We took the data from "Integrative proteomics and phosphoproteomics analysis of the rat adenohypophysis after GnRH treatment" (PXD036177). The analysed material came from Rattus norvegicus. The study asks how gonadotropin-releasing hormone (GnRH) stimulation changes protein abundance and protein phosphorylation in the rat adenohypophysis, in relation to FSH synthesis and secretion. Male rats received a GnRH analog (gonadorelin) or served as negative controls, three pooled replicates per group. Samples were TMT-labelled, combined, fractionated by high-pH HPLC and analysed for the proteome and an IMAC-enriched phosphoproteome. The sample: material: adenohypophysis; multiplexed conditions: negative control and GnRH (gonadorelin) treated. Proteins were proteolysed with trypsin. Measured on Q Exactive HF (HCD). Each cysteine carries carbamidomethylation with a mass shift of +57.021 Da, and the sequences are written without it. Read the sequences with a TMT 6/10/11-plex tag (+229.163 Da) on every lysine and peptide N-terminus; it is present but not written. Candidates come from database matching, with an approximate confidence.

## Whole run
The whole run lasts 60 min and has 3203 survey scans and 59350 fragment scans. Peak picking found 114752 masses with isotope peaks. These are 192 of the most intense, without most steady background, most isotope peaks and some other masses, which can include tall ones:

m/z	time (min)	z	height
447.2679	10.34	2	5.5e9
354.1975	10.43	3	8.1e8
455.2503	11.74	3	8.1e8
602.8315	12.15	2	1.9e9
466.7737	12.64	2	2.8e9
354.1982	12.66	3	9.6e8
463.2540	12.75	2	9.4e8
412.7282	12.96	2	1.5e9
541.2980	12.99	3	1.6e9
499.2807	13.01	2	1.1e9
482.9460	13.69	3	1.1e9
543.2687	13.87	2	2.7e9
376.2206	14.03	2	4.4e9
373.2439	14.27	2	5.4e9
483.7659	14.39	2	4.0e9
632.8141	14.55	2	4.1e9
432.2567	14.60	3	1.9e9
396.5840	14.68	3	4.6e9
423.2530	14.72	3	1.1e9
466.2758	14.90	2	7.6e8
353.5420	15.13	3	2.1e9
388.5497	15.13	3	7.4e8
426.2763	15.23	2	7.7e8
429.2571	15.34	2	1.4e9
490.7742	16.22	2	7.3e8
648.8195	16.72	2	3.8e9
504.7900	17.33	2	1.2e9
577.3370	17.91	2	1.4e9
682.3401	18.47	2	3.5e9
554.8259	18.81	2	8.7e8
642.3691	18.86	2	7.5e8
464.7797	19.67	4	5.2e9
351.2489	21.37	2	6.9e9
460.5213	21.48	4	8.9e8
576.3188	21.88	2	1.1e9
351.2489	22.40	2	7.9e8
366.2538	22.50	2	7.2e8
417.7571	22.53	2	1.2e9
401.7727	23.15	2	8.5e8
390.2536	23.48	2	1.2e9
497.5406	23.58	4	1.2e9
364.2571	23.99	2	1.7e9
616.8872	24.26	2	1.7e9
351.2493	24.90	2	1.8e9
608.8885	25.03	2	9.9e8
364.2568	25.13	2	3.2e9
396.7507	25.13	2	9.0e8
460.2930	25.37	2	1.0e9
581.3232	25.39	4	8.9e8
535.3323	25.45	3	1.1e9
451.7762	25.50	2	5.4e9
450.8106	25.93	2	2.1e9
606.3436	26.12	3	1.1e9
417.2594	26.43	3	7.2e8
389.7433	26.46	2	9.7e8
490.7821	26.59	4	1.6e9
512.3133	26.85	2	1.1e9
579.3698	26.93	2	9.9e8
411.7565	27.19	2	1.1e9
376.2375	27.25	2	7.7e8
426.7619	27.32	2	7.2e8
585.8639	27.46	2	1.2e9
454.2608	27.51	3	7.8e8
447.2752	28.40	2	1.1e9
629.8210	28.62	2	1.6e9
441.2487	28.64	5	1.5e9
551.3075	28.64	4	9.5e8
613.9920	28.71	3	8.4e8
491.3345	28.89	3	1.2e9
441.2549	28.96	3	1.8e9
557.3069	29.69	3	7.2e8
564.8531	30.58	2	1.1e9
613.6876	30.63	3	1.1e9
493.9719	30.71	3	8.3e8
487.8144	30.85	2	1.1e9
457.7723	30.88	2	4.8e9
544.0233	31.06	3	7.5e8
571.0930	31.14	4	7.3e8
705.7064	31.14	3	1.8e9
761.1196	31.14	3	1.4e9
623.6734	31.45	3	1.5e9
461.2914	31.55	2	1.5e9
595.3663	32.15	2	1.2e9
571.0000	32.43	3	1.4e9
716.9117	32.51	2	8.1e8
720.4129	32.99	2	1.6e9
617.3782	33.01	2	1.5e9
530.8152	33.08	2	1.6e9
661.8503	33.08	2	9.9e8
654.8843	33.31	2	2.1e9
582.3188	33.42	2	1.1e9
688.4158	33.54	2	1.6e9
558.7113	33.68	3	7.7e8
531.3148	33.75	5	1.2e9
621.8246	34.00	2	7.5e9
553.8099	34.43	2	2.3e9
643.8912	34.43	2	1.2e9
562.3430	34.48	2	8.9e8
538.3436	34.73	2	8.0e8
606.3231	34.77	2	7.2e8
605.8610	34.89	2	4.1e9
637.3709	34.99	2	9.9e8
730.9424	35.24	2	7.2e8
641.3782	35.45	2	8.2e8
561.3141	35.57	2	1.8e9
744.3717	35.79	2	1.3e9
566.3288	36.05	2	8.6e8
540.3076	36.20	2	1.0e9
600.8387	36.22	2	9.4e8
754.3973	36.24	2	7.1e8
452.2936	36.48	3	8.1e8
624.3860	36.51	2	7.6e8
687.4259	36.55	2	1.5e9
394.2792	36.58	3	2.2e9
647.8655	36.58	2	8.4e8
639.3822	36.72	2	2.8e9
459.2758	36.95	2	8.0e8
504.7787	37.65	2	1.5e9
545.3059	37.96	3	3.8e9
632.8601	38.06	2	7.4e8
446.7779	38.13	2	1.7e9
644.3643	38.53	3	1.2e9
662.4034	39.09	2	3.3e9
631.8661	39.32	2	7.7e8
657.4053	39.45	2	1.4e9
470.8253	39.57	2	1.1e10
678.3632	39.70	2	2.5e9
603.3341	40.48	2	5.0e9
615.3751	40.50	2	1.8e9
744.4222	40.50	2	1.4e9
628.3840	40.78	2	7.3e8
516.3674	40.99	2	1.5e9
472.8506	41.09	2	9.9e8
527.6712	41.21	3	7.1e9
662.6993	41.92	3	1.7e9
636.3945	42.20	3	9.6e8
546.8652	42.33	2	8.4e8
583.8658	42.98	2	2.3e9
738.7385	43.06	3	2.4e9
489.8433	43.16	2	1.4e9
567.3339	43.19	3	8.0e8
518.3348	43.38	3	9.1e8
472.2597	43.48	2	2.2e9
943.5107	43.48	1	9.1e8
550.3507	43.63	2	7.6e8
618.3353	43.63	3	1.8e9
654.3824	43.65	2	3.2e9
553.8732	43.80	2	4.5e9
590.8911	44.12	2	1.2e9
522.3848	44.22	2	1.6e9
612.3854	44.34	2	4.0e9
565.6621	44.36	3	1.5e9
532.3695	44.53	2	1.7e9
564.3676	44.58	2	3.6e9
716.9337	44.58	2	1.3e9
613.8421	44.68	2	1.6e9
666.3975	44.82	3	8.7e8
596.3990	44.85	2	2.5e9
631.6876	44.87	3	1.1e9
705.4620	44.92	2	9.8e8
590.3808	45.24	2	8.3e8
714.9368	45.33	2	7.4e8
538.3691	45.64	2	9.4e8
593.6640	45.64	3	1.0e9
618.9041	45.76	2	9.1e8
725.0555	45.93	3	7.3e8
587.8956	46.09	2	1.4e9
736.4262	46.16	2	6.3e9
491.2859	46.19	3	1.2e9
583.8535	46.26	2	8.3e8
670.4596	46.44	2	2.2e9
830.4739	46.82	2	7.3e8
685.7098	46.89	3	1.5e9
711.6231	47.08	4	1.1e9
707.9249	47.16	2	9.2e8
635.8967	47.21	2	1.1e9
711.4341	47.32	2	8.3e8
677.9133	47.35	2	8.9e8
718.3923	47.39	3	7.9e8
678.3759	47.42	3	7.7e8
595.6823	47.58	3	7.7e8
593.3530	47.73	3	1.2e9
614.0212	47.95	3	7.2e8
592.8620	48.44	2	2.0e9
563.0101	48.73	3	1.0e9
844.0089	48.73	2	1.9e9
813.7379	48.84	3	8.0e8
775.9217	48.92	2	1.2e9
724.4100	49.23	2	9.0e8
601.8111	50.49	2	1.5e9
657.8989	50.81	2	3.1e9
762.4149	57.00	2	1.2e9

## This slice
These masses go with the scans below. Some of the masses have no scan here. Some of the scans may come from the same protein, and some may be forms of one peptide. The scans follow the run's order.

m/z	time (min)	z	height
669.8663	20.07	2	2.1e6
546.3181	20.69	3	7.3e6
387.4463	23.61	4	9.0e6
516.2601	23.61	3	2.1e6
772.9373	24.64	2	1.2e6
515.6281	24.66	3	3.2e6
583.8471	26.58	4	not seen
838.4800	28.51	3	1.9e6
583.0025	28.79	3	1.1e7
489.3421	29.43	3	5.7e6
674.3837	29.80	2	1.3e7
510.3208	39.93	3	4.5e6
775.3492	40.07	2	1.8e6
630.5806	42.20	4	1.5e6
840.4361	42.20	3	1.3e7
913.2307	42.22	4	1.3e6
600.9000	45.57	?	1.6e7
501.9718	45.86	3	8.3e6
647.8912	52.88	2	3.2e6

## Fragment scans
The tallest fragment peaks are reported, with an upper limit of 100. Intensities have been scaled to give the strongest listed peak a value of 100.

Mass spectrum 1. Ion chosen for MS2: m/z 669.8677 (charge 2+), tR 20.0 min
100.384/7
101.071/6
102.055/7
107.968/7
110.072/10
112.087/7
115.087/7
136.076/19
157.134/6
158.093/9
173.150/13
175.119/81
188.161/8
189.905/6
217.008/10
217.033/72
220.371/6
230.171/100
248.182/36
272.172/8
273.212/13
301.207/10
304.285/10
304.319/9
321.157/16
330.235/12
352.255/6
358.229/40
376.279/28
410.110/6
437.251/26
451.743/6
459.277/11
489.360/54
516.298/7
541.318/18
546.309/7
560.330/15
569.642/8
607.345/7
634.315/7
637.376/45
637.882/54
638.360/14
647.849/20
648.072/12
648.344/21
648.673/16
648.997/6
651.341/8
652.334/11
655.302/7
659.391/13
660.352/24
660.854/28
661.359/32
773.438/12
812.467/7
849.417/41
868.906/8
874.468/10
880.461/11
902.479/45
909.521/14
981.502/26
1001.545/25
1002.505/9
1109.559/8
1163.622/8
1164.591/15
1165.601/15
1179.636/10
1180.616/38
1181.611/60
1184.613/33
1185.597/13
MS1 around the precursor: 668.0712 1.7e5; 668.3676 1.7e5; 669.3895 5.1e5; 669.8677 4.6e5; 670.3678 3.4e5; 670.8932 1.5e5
Peaks accounted for:
101.07: imm Q
102.06: imm E
112.09: imm R-NH3
136.08: imm Y
158.09: y1-NH3+
175.12: y1+
230.17: intact tag
321.16: y2-NH3+
330.24: a1+
358.23: b1+
437.25: y3+
459.28: b2+
560.33: b3+
659.39: b4+
660.85: precursor-H2O++
661.36: precursor-NH3++
773.44: b5+
880.46: y7+
902.48: b6+
981.50: y8+
1001.55: b7+
Proposed peptide: QTTVNEVYR
Estimated probability: 0.99

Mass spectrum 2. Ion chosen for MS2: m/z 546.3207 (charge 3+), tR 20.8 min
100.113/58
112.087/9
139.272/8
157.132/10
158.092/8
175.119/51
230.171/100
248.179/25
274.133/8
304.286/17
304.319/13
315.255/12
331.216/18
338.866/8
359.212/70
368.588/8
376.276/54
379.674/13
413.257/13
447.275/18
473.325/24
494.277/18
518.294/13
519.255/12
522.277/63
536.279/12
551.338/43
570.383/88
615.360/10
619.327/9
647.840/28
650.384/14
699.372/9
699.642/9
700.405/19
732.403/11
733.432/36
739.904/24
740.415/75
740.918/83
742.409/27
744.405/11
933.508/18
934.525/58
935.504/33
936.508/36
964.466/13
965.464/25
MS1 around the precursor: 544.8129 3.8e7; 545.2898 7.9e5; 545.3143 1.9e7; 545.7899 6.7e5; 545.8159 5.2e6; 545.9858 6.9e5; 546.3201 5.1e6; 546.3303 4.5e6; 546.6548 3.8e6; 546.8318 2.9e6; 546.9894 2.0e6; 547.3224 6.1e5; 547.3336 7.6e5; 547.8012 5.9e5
Peaks accounted for:
112.09: imm R-NH3
158.09: y1-NH3+
175.12: y1+
230.17: intact tag
315.26: a1+
447.28: y5++
519.26: y4-NH3+
536.28: y4+
551.34: b6++
615.36: b4+
647.84: y9++
650.38: b8++
744.41: b5+
Proposed peptide: ISGQEKPTYR
Estimated probability: 0.99

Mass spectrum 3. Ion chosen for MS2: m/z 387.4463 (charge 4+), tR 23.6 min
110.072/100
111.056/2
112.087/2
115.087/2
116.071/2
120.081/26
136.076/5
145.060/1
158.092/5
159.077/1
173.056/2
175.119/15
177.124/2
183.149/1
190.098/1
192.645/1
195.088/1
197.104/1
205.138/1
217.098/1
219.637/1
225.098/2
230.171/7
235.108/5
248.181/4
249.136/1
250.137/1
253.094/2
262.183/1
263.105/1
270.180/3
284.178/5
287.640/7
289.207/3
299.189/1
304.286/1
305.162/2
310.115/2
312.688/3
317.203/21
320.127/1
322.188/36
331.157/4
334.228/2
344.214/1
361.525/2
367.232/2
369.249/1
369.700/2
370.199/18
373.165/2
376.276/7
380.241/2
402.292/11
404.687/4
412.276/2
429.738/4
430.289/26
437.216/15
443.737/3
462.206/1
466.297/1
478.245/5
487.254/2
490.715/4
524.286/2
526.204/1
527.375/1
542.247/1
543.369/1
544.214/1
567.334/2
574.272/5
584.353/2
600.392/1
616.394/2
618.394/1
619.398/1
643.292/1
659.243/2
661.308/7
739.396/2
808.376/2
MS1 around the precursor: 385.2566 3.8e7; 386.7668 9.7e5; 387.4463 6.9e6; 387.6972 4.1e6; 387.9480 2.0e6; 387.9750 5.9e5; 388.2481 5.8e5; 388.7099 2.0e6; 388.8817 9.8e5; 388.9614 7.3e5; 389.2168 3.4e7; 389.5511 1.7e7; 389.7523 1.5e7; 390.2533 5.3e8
Peaks accounted for:
110.07: imm H
112.09: imm R-NH3
120.08: imm F
145.06: int(GD-CO)
158.09: y1-NH3+
173.06: int(GD)
175.12: y1+
195.09: int(HG)
197.10: int(SH-CO)
217.10: int(FS-H2O)
225.10: int(SH)
230.17: intact tag
235.11: int(FS)
253.09: int(HD)
263.11: int(DF)
284.18: b3++
287.64: y4++
289.21: a1+
305.16: y2-NH3+
310.12: int(HGD)
312.69: b4++
317.20: b1+
320.13: int(GDF)
322.19: y2+
331.16: y5++
370.20: b5++
373.17: y9+++
402.29: a2+
404.69: y6++
412.28: b2-H2O+
430.29: b2+
437.22: y3+
443.74: b6++
462.21: y7++
478.25: b7-H2O++
487.25: b7++
490.72: y8++
574.27: y4+
643.29: y5-H2O+
661.31: y5+
739.40: b5+
808.38: y6+
Proposed peptide: SIHGDFSHDFR
Estimated probability: 0.99

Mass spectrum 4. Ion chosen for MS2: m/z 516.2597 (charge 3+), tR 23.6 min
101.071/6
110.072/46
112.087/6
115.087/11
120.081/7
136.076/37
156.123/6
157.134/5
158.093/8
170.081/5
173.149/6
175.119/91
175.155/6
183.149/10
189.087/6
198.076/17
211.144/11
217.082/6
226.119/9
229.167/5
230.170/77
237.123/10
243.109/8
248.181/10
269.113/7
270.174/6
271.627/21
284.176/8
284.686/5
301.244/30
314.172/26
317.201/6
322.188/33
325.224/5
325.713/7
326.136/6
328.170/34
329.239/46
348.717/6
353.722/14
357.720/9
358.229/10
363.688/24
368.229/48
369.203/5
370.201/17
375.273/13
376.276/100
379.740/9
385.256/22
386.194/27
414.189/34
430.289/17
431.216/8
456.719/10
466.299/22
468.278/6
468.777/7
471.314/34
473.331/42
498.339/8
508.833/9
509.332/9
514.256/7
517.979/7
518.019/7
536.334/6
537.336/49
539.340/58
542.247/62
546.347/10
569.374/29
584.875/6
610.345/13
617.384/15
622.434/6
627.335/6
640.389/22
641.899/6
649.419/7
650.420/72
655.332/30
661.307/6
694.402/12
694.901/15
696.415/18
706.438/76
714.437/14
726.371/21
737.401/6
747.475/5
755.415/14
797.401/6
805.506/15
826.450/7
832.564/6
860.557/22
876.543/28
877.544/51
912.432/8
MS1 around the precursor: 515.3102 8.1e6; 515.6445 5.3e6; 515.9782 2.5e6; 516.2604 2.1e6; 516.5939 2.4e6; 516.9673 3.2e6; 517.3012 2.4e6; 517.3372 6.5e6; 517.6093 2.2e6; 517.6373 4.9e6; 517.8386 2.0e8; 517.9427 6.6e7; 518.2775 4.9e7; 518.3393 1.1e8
The same neutral mass as scan 3, in a different charge state and at about the same time. Shared peaks include scan 3's b1+, b2+, b3++, b5++, y1+, y2+ and y5+.
Peaks accounted for:
110.07: imm H
112.09: imm R-NH3
120.08: imm F
158.09: y1-NH3+
175.12: y1+
230.17: intact tag
284.18: b3++
317.20: b1+
322.19: y2+
370.20: b5++
430.29: b2+
661.31: y5+
Proposed peptide: SIHGDFSHDFR
Estimated probability: 0.99

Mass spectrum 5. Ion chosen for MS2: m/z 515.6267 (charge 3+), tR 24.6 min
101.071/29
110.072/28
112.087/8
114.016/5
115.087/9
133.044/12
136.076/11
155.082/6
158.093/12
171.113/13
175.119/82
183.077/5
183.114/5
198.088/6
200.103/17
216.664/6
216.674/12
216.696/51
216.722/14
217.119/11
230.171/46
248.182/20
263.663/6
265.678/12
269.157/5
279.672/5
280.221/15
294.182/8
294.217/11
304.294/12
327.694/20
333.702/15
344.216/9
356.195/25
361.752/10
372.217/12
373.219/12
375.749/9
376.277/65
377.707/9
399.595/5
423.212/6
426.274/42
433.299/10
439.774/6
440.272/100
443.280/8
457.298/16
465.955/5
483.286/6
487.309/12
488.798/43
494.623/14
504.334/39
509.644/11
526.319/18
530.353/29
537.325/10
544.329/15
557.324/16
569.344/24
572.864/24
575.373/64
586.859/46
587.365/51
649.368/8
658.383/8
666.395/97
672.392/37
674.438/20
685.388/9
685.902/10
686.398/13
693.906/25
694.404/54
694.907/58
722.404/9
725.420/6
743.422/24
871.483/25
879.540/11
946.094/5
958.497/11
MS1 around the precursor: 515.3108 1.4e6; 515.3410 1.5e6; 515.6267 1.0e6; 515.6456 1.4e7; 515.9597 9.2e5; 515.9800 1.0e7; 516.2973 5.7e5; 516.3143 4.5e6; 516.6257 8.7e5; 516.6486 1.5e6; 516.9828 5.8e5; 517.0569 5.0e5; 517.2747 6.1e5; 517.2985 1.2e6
Peaks accounted for:
101.07: imm Q
133.04: imm C(cam)
230.17: intact tag
265.68: y3++
344.22: b1+
376.28: y1+
433.30: y2+
443.28: b2+
530.35: y3+
557.32: b3+
587.37: y4+
685.39: b4+
958.50: b6+
Proposed peptide: NVNQCLGPGK
Estimated probability: 0.90
Probably co-isolated: NLSQAQVAQK (3+), giving b2+ 457.30, y2+ 504.33, b3+ 544.33, y3+ 575.37, b4+ 672.39, y4+ 674.44, b5+ 743.42, b6+ 871.48

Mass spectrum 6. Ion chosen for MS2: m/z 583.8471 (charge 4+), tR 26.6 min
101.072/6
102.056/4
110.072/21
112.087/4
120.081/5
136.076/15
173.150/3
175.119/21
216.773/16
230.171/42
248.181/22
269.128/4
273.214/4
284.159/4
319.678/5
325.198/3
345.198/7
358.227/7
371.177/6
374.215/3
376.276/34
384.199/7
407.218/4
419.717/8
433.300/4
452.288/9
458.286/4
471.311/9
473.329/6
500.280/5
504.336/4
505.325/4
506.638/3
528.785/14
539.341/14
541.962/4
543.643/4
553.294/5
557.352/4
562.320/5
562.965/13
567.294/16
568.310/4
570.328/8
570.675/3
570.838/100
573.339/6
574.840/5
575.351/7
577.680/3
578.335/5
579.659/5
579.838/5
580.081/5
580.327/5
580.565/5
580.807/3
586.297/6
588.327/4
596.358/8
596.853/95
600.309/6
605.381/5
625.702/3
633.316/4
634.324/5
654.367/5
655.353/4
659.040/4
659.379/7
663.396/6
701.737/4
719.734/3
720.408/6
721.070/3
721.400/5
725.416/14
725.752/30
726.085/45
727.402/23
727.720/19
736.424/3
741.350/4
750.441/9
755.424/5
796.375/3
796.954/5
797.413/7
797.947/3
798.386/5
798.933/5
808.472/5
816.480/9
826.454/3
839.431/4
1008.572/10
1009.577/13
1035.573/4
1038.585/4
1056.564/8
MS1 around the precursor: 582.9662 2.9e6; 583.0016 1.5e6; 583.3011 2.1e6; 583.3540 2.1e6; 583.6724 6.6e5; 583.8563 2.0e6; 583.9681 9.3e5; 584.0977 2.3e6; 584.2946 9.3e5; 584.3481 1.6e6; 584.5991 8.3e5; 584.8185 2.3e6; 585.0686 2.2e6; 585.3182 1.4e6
Peaks accounted for:
101.07: imm Q
112.09: imm R-NH3
136.08: imm Y
230.17: intact tag
325.20: int(PAR)
345.20: b1+
376.28: y1+
458.29: b2+
504.34: y2+
539.34: b5++
557.35: b3+
562.32: y8-NH3++
570.84: y8++
596.85: b6++
605.38: y3+
625.70: y12+++
663.40: y13+++
720.41: b4+
750.44: b9-NH3++
816.48: y5+
Proposed peptide: DLVYKDPARPNTQK
Estimated probability: 0.99

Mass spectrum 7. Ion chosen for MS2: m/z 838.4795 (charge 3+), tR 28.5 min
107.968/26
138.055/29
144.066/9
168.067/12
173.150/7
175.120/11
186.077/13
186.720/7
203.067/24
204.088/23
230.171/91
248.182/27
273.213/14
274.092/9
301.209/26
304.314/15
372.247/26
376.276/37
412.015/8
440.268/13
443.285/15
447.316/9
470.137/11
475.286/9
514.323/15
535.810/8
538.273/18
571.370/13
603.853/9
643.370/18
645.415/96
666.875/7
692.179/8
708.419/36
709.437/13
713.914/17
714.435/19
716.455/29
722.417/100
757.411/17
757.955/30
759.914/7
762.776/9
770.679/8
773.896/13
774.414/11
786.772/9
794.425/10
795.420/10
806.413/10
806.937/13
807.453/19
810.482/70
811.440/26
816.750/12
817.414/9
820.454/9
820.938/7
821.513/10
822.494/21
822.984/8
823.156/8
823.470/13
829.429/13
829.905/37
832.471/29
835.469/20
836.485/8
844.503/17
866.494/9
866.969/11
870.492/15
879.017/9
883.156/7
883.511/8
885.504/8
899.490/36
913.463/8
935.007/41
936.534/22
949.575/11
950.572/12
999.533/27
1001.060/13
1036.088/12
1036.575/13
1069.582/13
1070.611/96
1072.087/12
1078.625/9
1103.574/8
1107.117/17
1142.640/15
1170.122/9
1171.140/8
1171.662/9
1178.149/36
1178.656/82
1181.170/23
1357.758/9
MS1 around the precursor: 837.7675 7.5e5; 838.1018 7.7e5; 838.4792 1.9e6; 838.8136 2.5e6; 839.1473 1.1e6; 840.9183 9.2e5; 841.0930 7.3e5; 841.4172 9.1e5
Peaks accounted for:
230.17: intact tag
273.21: a1+
301.21: b1+
372.25: b2+
376.28: y1+
443.29: b3+
447.32: y2+
514.32: b4+
535.81: y8++
643.37: b5+
645.42: y4+
713.91: b10-NH3++
714.44: y9++
716.46: y5+
722.42: b10++
757.41: b6+
757.96: y10++
832.47: precursor-H2O+++
835.47: b12++
844.50: y6+
870.49: b7+
879.02: y12++
899.49: b13++
935.01: b14++
999.53: b8+
1036.09: y15++
1069.58: b17++
1070.61: y8+
1107.12: y17++
Proposed peptide: AAAAENLESKPEQAPTAK
Estimated probability: 0.99

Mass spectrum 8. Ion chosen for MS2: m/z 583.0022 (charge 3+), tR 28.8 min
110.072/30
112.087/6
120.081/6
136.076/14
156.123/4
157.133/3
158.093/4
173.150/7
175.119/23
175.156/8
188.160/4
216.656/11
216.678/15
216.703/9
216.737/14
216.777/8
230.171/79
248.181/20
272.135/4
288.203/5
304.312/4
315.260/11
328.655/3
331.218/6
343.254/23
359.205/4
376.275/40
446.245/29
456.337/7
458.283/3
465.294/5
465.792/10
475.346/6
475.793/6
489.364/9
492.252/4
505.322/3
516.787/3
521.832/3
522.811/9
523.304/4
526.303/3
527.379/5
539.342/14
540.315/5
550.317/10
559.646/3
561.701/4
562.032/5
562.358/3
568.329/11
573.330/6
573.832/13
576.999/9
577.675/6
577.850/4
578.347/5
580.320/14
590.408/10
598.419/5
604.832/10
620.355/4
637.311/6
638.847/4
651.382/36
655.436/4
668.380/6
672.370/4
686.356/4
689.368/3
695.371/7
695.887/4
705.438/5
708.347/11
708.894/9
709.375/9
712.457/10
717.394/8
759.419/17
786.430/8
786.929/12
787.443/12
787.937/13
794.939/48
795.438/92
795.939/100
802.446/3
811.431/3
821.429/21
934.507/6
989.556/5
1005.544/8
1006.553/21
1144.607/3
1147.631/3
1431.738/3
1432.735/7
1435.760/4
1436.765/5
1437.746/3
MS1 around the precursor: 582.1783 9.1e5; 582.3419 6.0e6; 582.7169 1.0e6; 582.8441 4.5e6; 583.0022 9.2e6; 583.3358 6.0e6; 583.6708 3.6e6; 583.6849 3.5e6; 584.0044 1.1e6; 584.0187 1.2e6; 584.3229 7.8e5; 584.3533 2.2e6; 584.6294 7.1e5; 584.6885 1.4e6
Peaks accounted for:
120.08: imm F
136.08: imm Y
230.17: intact tag
331.22: b1+
376.28: y1+
446.25: b2+
475.79: b4++
539.34: y2+
540.32: b5++
577.00: precursor-H2O+++
577.85: y5++
578.35: y5++ iso1
604.83: b6++
651.38: y6++
668.38: y3+
686.36: b7++
708.89: y7++
Proposed peptide: TDFKEEYK
Estimated probability: 0.99

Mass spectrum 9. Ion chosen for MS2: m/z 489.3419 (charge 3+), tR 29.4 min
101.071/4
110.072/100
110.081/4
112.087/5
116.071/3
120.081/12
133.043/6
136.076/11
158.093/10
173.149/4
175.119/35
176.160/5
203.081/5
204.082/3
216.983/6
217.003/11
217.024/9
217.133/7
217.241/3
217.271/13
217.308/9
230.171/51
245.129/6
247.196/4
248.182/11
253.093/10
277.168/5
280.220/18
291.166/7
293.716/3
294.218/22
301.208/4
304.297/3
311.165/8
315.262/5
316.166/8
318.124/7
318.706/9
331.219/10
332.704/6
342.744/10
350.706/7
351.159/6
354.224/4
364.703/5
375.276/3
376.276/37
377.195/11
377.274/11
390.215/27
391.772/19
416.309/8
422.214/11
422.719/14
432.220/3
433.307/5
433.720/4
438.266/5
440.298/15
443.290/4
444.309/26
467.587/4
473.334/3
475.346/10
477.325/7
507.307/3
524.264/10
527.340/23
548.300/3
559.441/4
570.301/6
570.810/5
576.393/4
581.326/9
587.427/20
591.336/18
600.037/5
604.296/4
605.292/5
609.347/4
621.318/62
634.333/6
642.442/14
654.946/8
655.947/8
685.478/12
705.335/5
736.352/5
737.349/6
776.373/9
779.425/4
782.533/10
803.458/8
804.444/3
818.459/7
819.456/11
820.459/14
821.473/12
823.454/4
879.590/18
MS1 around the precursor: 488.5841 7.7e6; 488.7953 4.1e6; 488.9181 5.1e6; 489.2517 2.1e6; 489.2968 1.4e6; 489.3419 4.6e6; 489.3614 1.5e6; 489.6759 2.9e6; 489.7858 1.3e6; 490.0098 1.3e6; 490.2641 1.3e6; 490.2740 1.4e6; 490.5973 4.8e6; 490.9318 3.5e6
Peaks accounted for:
230.17: intact tag
294.22: b1++
342.74: b2++
376.28: y1+
391.77: y5++
440.30: y6++
475.35: y2+
559.44: a1+
587.43: b1+
685.48: y4+
782.53: y5+
879.59: y6+
Proposed peptide: KPPPLVK
Estimated probability: 0.90

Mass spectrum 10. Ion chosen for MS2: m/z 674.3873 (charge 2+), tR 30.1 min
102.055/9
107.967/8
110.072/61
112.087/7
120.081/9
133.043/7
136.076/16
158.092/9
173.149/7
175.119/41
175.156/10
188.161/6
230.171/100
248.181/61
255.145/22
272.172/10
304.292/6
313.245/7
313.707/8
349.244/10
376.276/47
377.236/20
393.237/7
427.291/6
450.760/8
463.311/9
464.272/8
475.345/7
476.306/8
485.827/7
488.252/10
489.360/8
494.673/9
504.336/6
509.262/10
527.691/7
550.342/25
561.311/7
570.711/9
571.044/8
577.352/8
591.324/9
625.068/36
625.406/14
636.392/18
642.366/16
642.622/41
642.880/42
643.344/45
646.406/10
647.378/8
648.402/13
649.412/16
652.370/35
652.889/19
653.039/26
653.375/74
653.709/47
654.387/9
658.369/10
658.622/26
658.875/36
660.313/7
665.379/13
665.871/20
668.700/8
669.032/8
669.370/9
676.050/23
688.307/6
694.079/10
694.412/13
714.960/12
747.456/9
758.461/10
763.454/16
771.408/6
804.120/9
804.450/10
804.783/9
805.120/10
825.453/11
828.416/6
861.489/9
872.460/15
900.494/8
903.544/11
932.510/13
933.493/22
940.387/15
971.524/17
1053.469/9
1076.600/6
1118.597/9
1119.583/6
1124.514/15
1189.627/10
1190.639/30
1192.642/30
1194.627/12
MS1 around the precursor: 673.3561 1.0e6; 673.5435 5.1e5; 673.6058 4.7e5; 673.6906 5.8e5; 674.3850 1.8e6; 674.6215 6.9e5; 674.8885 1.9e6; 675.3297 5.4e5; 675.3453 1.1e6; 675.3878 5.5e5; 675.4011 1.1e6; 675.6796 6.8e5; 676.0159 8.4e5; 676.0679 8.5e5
Peaks accounted for:
112.09: imm R-NH3
120.08: imm F
158.09: y1-NH3+
175.12: y1+
230.17: intact tag
255.15: y2-NH3+
272.17: y2+
349.24: a1+
377.24: b1+
476.31: b2+
577.35: b3+
648.40: b4+
665.38: precursor-H2O++
665.87: precursor-NH3++
747.46: b5+
771.41: y7+
861.49: b6+
872.46: y8+
971.52: y9+
1076.60: b8+
Proposed peptide: FVTAVNNTPR
Estimated probability: 0.90

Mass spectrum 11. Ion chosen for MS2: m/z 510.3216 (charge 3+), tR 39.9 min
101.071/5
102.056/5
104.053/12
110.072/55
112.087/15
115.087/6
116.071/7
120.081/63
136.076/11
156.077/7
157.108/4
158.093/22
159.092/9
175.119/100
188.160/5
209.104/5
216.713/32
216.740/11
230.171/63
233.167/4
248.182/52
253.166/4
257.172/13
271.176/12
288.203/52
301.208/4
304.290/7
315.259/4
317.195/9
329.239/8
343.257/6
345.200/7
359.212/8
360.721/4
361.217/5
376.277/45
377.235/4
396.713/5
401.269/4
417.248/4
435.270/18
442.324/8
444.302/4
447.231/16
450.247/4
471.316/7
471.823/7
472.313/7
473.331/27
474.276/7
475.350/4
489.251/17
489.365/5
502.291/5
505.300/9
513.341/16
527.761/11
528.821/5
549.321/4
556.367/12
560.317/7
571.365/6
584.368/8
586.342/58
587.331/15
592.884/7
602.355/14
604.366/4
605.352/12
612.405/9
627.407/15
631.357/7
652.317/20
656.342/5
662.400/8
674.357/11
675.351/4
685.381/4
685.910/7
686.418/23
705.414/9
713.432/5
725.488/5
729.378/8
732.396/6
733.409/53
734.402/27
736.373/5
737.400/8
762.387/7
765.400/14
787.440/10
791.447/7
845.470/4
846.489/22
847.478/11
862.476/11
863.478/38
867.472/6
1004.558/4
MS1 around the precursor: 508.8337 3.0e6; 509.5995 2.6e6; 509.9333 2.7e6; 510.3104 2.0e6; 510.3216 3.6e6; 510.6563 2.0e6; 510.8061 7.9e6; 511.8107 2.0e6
Peaks accounted for:
102.06: imm E
112.09: imm R-NH3
230.17: intact tag
345.20: b1+
376.28: y1+
471.82: y6++
473.33: y2+
528.82: b7++
584.37: y8-NH3++
587.33: b3+
592.88: y8++
612.41: y3-NH3+
656.34: b4-H2O+
674.36: b4+
725.49: y4-NH3+
787.44: b5+
Proposed peptide: DLESIIRPK
Estimated probability: 0.90

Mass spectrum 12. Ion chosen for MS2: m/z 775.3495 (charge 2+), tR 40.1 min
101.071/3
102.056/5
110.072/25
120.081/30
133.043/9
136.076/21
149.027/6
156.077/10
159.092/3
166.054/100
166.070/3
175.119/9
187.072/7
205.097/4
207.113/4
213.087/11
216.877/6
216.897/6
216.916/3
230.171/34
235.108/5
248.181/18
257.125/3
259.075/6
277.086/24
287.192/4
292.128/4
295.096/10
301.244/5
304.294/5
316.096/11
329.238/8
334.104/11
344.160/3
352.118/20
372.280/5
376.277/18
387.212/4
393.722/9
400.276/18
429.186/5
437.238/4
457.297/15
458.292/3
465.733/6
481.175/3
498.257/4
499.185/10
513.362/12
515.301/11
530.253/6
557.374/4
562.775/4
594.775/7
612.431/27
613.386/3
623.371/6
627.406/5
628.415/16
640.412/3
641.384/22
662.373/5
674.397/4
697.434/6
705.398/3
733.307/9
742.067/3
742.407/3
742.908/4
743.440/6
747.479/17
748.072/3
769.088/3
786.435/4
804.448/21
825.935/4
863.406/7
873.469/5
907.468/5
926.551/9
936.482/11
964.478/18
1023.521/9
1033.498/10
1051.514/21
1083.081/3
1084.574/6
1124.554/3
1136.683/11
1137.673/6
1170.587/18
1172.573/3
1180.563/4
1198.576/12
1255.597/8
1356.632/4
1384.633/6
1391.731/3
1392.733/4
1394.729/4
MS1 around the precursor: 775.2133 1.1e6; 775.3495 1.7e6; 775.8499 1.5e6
Peaks accounted for:
102.06: imm E
120.08: imm F
133.04: imm C(cam)
136.08: imm Y
166.05: y1+
187.07: int(GE)
205.10: int(FG)
207.11: int(SF-CO)
230.17: intact tag
235.11: int(SF)
277.09: y2-H2O+
287.19: b1+
292.13: int(SFG)
295.10: y2+
334.10: y3-H2O+
352.12: y3+
372.28: a2+
400.28: b2+
457.30: b3+
481.18: y4-H2O+
499.19: y4+
613.39: a5+
623.37: b5-H2O+
641.38: b5+
786.44: b6-H2O+
804.45: b6+
936.48: a7+
964.48: b7+
1033.50: b8-H2O+
1051.51: b8+
1170.59: a9+
1180.56: b9-H2O+
1198.58: b9+
1255.60: b10+
1384.63: b11+
Proposed peptide: GLGPSYCSFGEM[Oxidation]
Estimated probability: 0.99

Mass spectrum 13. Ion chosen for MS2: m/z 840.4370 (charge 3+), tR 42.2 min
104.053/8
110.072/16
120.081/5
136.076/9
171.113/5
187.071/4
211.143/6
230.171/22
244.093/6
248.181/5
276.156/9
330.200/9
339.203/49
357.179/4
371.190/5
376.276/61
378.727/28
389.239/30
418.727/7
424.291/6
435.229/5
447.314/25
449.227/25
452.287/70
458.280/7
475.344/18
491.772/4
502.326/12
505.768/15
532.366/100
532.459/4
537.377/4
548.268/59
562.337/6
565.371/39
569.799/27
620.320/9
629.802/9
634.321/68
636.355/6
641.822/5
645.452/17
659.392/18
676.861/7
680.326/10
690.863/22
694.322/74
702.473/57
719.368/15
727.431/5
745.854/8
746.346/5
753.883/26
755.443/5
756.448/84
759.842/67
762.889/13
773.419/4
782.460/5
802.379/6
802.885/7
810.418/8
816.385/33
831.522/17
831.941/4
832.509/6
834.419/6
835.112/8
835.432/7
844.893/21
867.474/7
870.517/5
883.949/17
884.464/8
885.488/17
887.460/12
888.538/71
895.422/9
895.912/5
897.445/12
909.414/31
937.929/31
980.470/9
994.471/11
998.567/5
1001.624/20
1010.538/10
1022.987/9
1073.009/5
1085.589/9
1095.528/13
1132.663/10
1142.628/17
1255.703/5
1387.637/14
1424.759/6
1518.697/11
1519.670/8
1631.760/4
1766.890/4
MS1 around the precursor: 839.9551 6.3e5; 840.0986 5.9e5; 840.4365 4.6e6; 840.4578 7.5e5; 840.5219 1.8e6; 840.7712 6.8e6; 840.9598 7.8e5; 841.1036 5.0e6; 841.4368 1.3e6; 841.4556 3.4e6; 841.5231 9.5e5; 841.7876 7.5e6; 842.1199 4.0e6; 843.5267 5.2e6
Peaks accounted for:
104.05: imm M
136.08: imm Y
171.11: int(LG)
187.07: int(GE)
230.17: intact tag
244.09: int(GEG)
357.18: int(LGEG)
376.28: y1+
418.73: b5++
475.34: y2+
532.37: y3+
548.27: b8++
629.80: b9++
645.45: y4+
694.32: b10++
702.47: y5+
759.84: b11++
816.39: b12++
831.52: y6+
844.89: b13++
870.52: y7-H2O+
888.54: y7+
909.41: b14++
937.93: b15++
994.47: b16++
1001.62: y8+
1022.99: b17++
1095.53: b8+
1132.66: y9+
1387.64: b10+
1424.76: y11+
1631.76: b12+
Proposed peptide: RTGYESGDYEMLGEGLGVK
Estimated probability: 0.99

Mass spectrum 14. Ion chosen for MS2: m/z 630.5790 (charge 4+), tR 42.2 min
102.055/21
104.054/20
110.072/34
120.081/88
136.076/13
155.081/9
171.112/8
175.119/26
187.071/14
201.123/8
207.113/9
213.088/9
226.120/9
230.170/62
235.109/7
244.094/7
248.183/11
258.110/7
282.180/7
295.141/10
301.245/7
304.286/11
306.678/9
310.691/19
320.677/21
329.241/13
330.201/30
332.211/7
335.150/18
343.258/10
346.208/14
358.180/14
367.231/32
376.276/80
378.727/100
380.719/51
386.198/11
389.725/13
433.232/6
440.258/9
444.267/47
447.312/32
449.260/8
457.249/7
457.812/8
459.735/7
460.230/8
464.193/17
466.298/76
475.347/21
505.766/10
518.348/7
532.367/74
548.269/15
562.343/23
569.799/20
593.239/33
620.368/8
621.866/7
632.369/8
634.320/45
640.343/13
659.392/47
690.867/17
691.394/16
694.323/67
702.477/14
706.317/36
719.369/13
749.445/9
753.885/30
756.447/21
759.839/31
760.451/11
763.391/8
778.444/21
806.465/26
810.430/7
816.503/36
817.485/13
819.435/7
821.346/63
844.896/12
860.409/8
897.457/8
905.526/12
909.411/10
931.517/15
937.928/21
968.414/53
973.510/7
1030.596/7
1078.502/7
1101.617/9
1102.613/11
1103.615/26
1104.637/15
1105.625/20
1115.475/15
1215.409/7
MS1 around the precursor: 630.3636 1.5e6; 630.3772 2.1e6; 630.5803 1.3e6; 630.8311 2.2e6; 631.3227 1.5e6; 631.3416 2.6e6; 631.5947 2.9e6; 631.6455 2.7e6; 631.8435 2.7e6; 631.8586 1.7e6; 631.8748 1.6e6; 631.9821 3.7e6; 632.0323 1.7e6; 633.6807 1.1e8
The same neutral mass as scan 13, at another charge and at about the same time. The peaks in common include scan 13's b11++, b13++, b14++, b15++, y1+, y2+, y3+ and y5+.
Peaks accounted for:
102.06: imm E
104.05: imm M
136.08: imm Y
230.17: intact tag
376.28: y1+
475.35: y2+
532.37: y3+
548.27: b8++
694.32: b10++
702.48: y5+
759.84: b11++
844.90: b13++
909.41: b14++
937.93: b15++
1078.50: b8-NH3+
Proposed peptide: RTGYESGDYEMLGEGLGVK
Estimated probability: 0.99

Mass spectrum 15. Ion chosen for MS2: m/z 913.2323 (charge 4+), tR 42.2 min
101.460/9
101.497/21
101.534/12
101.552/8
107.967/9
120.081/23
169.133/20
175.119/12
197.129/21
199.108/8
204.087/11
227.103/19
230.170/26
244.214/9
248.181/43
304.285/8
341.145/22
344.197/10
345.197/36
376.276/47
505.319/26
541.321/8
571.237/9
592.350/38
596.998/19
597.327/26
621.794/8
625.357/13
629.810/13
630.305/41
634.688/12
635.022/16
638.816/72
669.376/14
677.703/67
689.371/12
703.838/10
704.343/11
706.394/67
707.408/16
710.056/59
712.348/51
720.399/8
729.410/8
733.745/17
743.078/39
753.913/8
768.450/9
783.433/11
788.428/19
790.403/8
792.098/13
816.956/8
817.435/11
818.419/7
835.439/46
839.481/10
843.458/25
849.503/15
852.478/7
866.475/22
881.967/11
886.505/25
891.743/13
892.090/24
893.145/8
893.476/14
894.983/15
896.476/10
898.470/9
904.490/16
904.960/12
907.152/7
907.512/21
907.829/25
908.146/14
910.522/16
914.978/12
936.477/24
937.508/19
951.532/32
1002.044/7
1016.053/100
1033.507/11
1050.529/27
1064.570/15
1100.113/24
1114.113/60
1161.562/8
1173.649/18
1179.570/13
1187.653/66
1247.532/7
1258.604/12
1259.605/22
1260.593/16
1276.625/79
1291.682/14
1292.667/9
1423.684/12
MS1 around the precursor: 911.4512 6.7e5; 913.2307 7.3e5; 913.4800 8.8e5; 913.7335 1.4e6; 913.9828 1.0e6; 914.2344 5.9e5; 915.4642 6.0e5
Peaks accounted for: nothing assigned
Proposed peptide: no confident match

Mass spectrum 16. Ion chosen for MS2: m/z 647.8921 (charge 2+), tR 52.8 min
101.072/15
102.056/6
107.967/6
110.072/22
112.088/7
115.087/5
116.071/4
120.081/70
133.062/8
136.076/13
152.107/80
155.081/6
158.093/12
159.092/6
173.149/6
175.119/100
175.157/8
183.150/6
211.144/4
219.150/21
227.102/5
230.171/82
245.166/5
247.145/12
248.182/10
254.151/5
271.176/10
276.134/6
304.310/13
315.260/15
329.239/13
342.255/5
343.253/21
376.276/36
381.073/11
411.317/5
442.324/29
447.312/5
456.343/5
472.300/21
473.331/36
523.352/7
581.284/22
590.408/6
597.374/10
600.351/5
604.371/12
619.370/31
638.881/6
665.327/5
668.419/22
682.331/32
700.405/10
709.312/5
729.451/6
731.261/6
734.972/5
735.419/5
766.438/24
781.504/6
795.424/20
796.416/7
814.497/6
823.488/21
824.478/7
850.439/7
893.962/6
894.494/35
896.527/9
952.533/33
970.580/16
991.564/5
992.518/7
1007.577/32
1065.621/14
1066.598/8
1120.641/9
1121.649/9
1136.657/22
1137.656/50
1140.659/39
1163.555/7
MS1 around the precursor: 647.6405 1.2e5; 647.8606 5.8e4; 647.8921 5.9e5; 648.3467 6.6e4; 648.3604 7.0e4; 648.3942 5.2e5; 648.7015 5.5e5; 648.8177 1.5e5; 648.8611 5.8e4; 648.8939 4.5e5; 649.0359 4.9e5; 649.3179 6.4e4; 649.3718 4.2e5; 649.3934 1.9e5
Peaks accounted for:
101.07: imm Q
102.06: imm E
112.09: imm R-NH3
120.08: imm F
158.09: y1-NH3+
175.12: y1+
230.17: intact tag
271.18: y2-NH3+
315.26: a1+
343.25: b1+
472.30: b2+
619.37: b3+
638.88: precursor-H2O++
766.44: b4+
823.49: y6+
894.49: b5+
952.53: y7+
1007.58: b6+
Proposed peptide: IEFFQLLR
Estimated probability: 0.99

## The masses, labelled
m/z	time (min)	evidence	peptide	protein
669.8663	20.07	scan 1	QTTVNEVYR	a variant or close relative of Pclo
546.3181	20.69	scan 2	ISGQEKPTYR	Pclo
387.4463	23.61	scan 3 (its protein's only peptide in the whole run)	SIHGDFSHDFR	Ints9 (rests on one peptide)
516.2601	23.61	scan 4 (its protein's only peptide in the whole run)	SIHGDFSHDFR	Ints9 (rests on one peptide)
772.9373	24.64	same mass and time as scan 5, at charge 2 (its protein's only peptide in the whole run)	NVNQCLGPGK	Vldlr (rests on one peptide)
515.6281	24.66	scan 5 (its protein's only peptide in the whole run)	NVNQCLGPGK	Vldlr (rests on one peptide)
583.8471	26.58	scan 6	DLVYKDPARPNTQK	Fshb
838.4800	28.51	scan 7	AAAAENLESKPEQAPTAK	Pclo
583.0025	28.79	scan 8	TDFKEEYK	Pclo
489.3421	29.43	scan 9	KPPPLVK	Pclo
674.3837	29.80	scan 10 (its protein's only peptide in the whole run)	FVTAVNNTPR	Dennd5a (rests on one peptide)
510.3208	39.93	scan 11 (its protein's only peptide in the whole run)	DLESIIRPK	Gtdc1 (rests on one peptide)
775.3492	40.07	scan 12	GLGPSYCSFGEM[Oxidation]	Fshb
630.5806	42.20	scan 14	RTGYESGDYEMLGEGLGVK	Dctn2
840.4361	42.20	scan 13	RTGYESGDYEMLGEGLGVK	Dctn2
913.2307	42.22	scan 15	unknown	-
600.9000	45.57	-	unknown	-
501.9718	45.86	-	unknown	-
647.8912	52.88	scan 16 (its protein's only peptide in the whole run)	IEFFQLLR	Eif2ak2 (rests on one peptide)

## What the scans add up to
- Scans 1, 2, 7, 8 and 9: 5 peptides of Protein piccolo (Pclo, Q9JKS6) or of its close relatives.
- Scans 6 and 12: 2 peptides of Follitropin subunit beta (Fshb, P18427). These scans cover residues 55-68 and 117-128 of its 130 residues.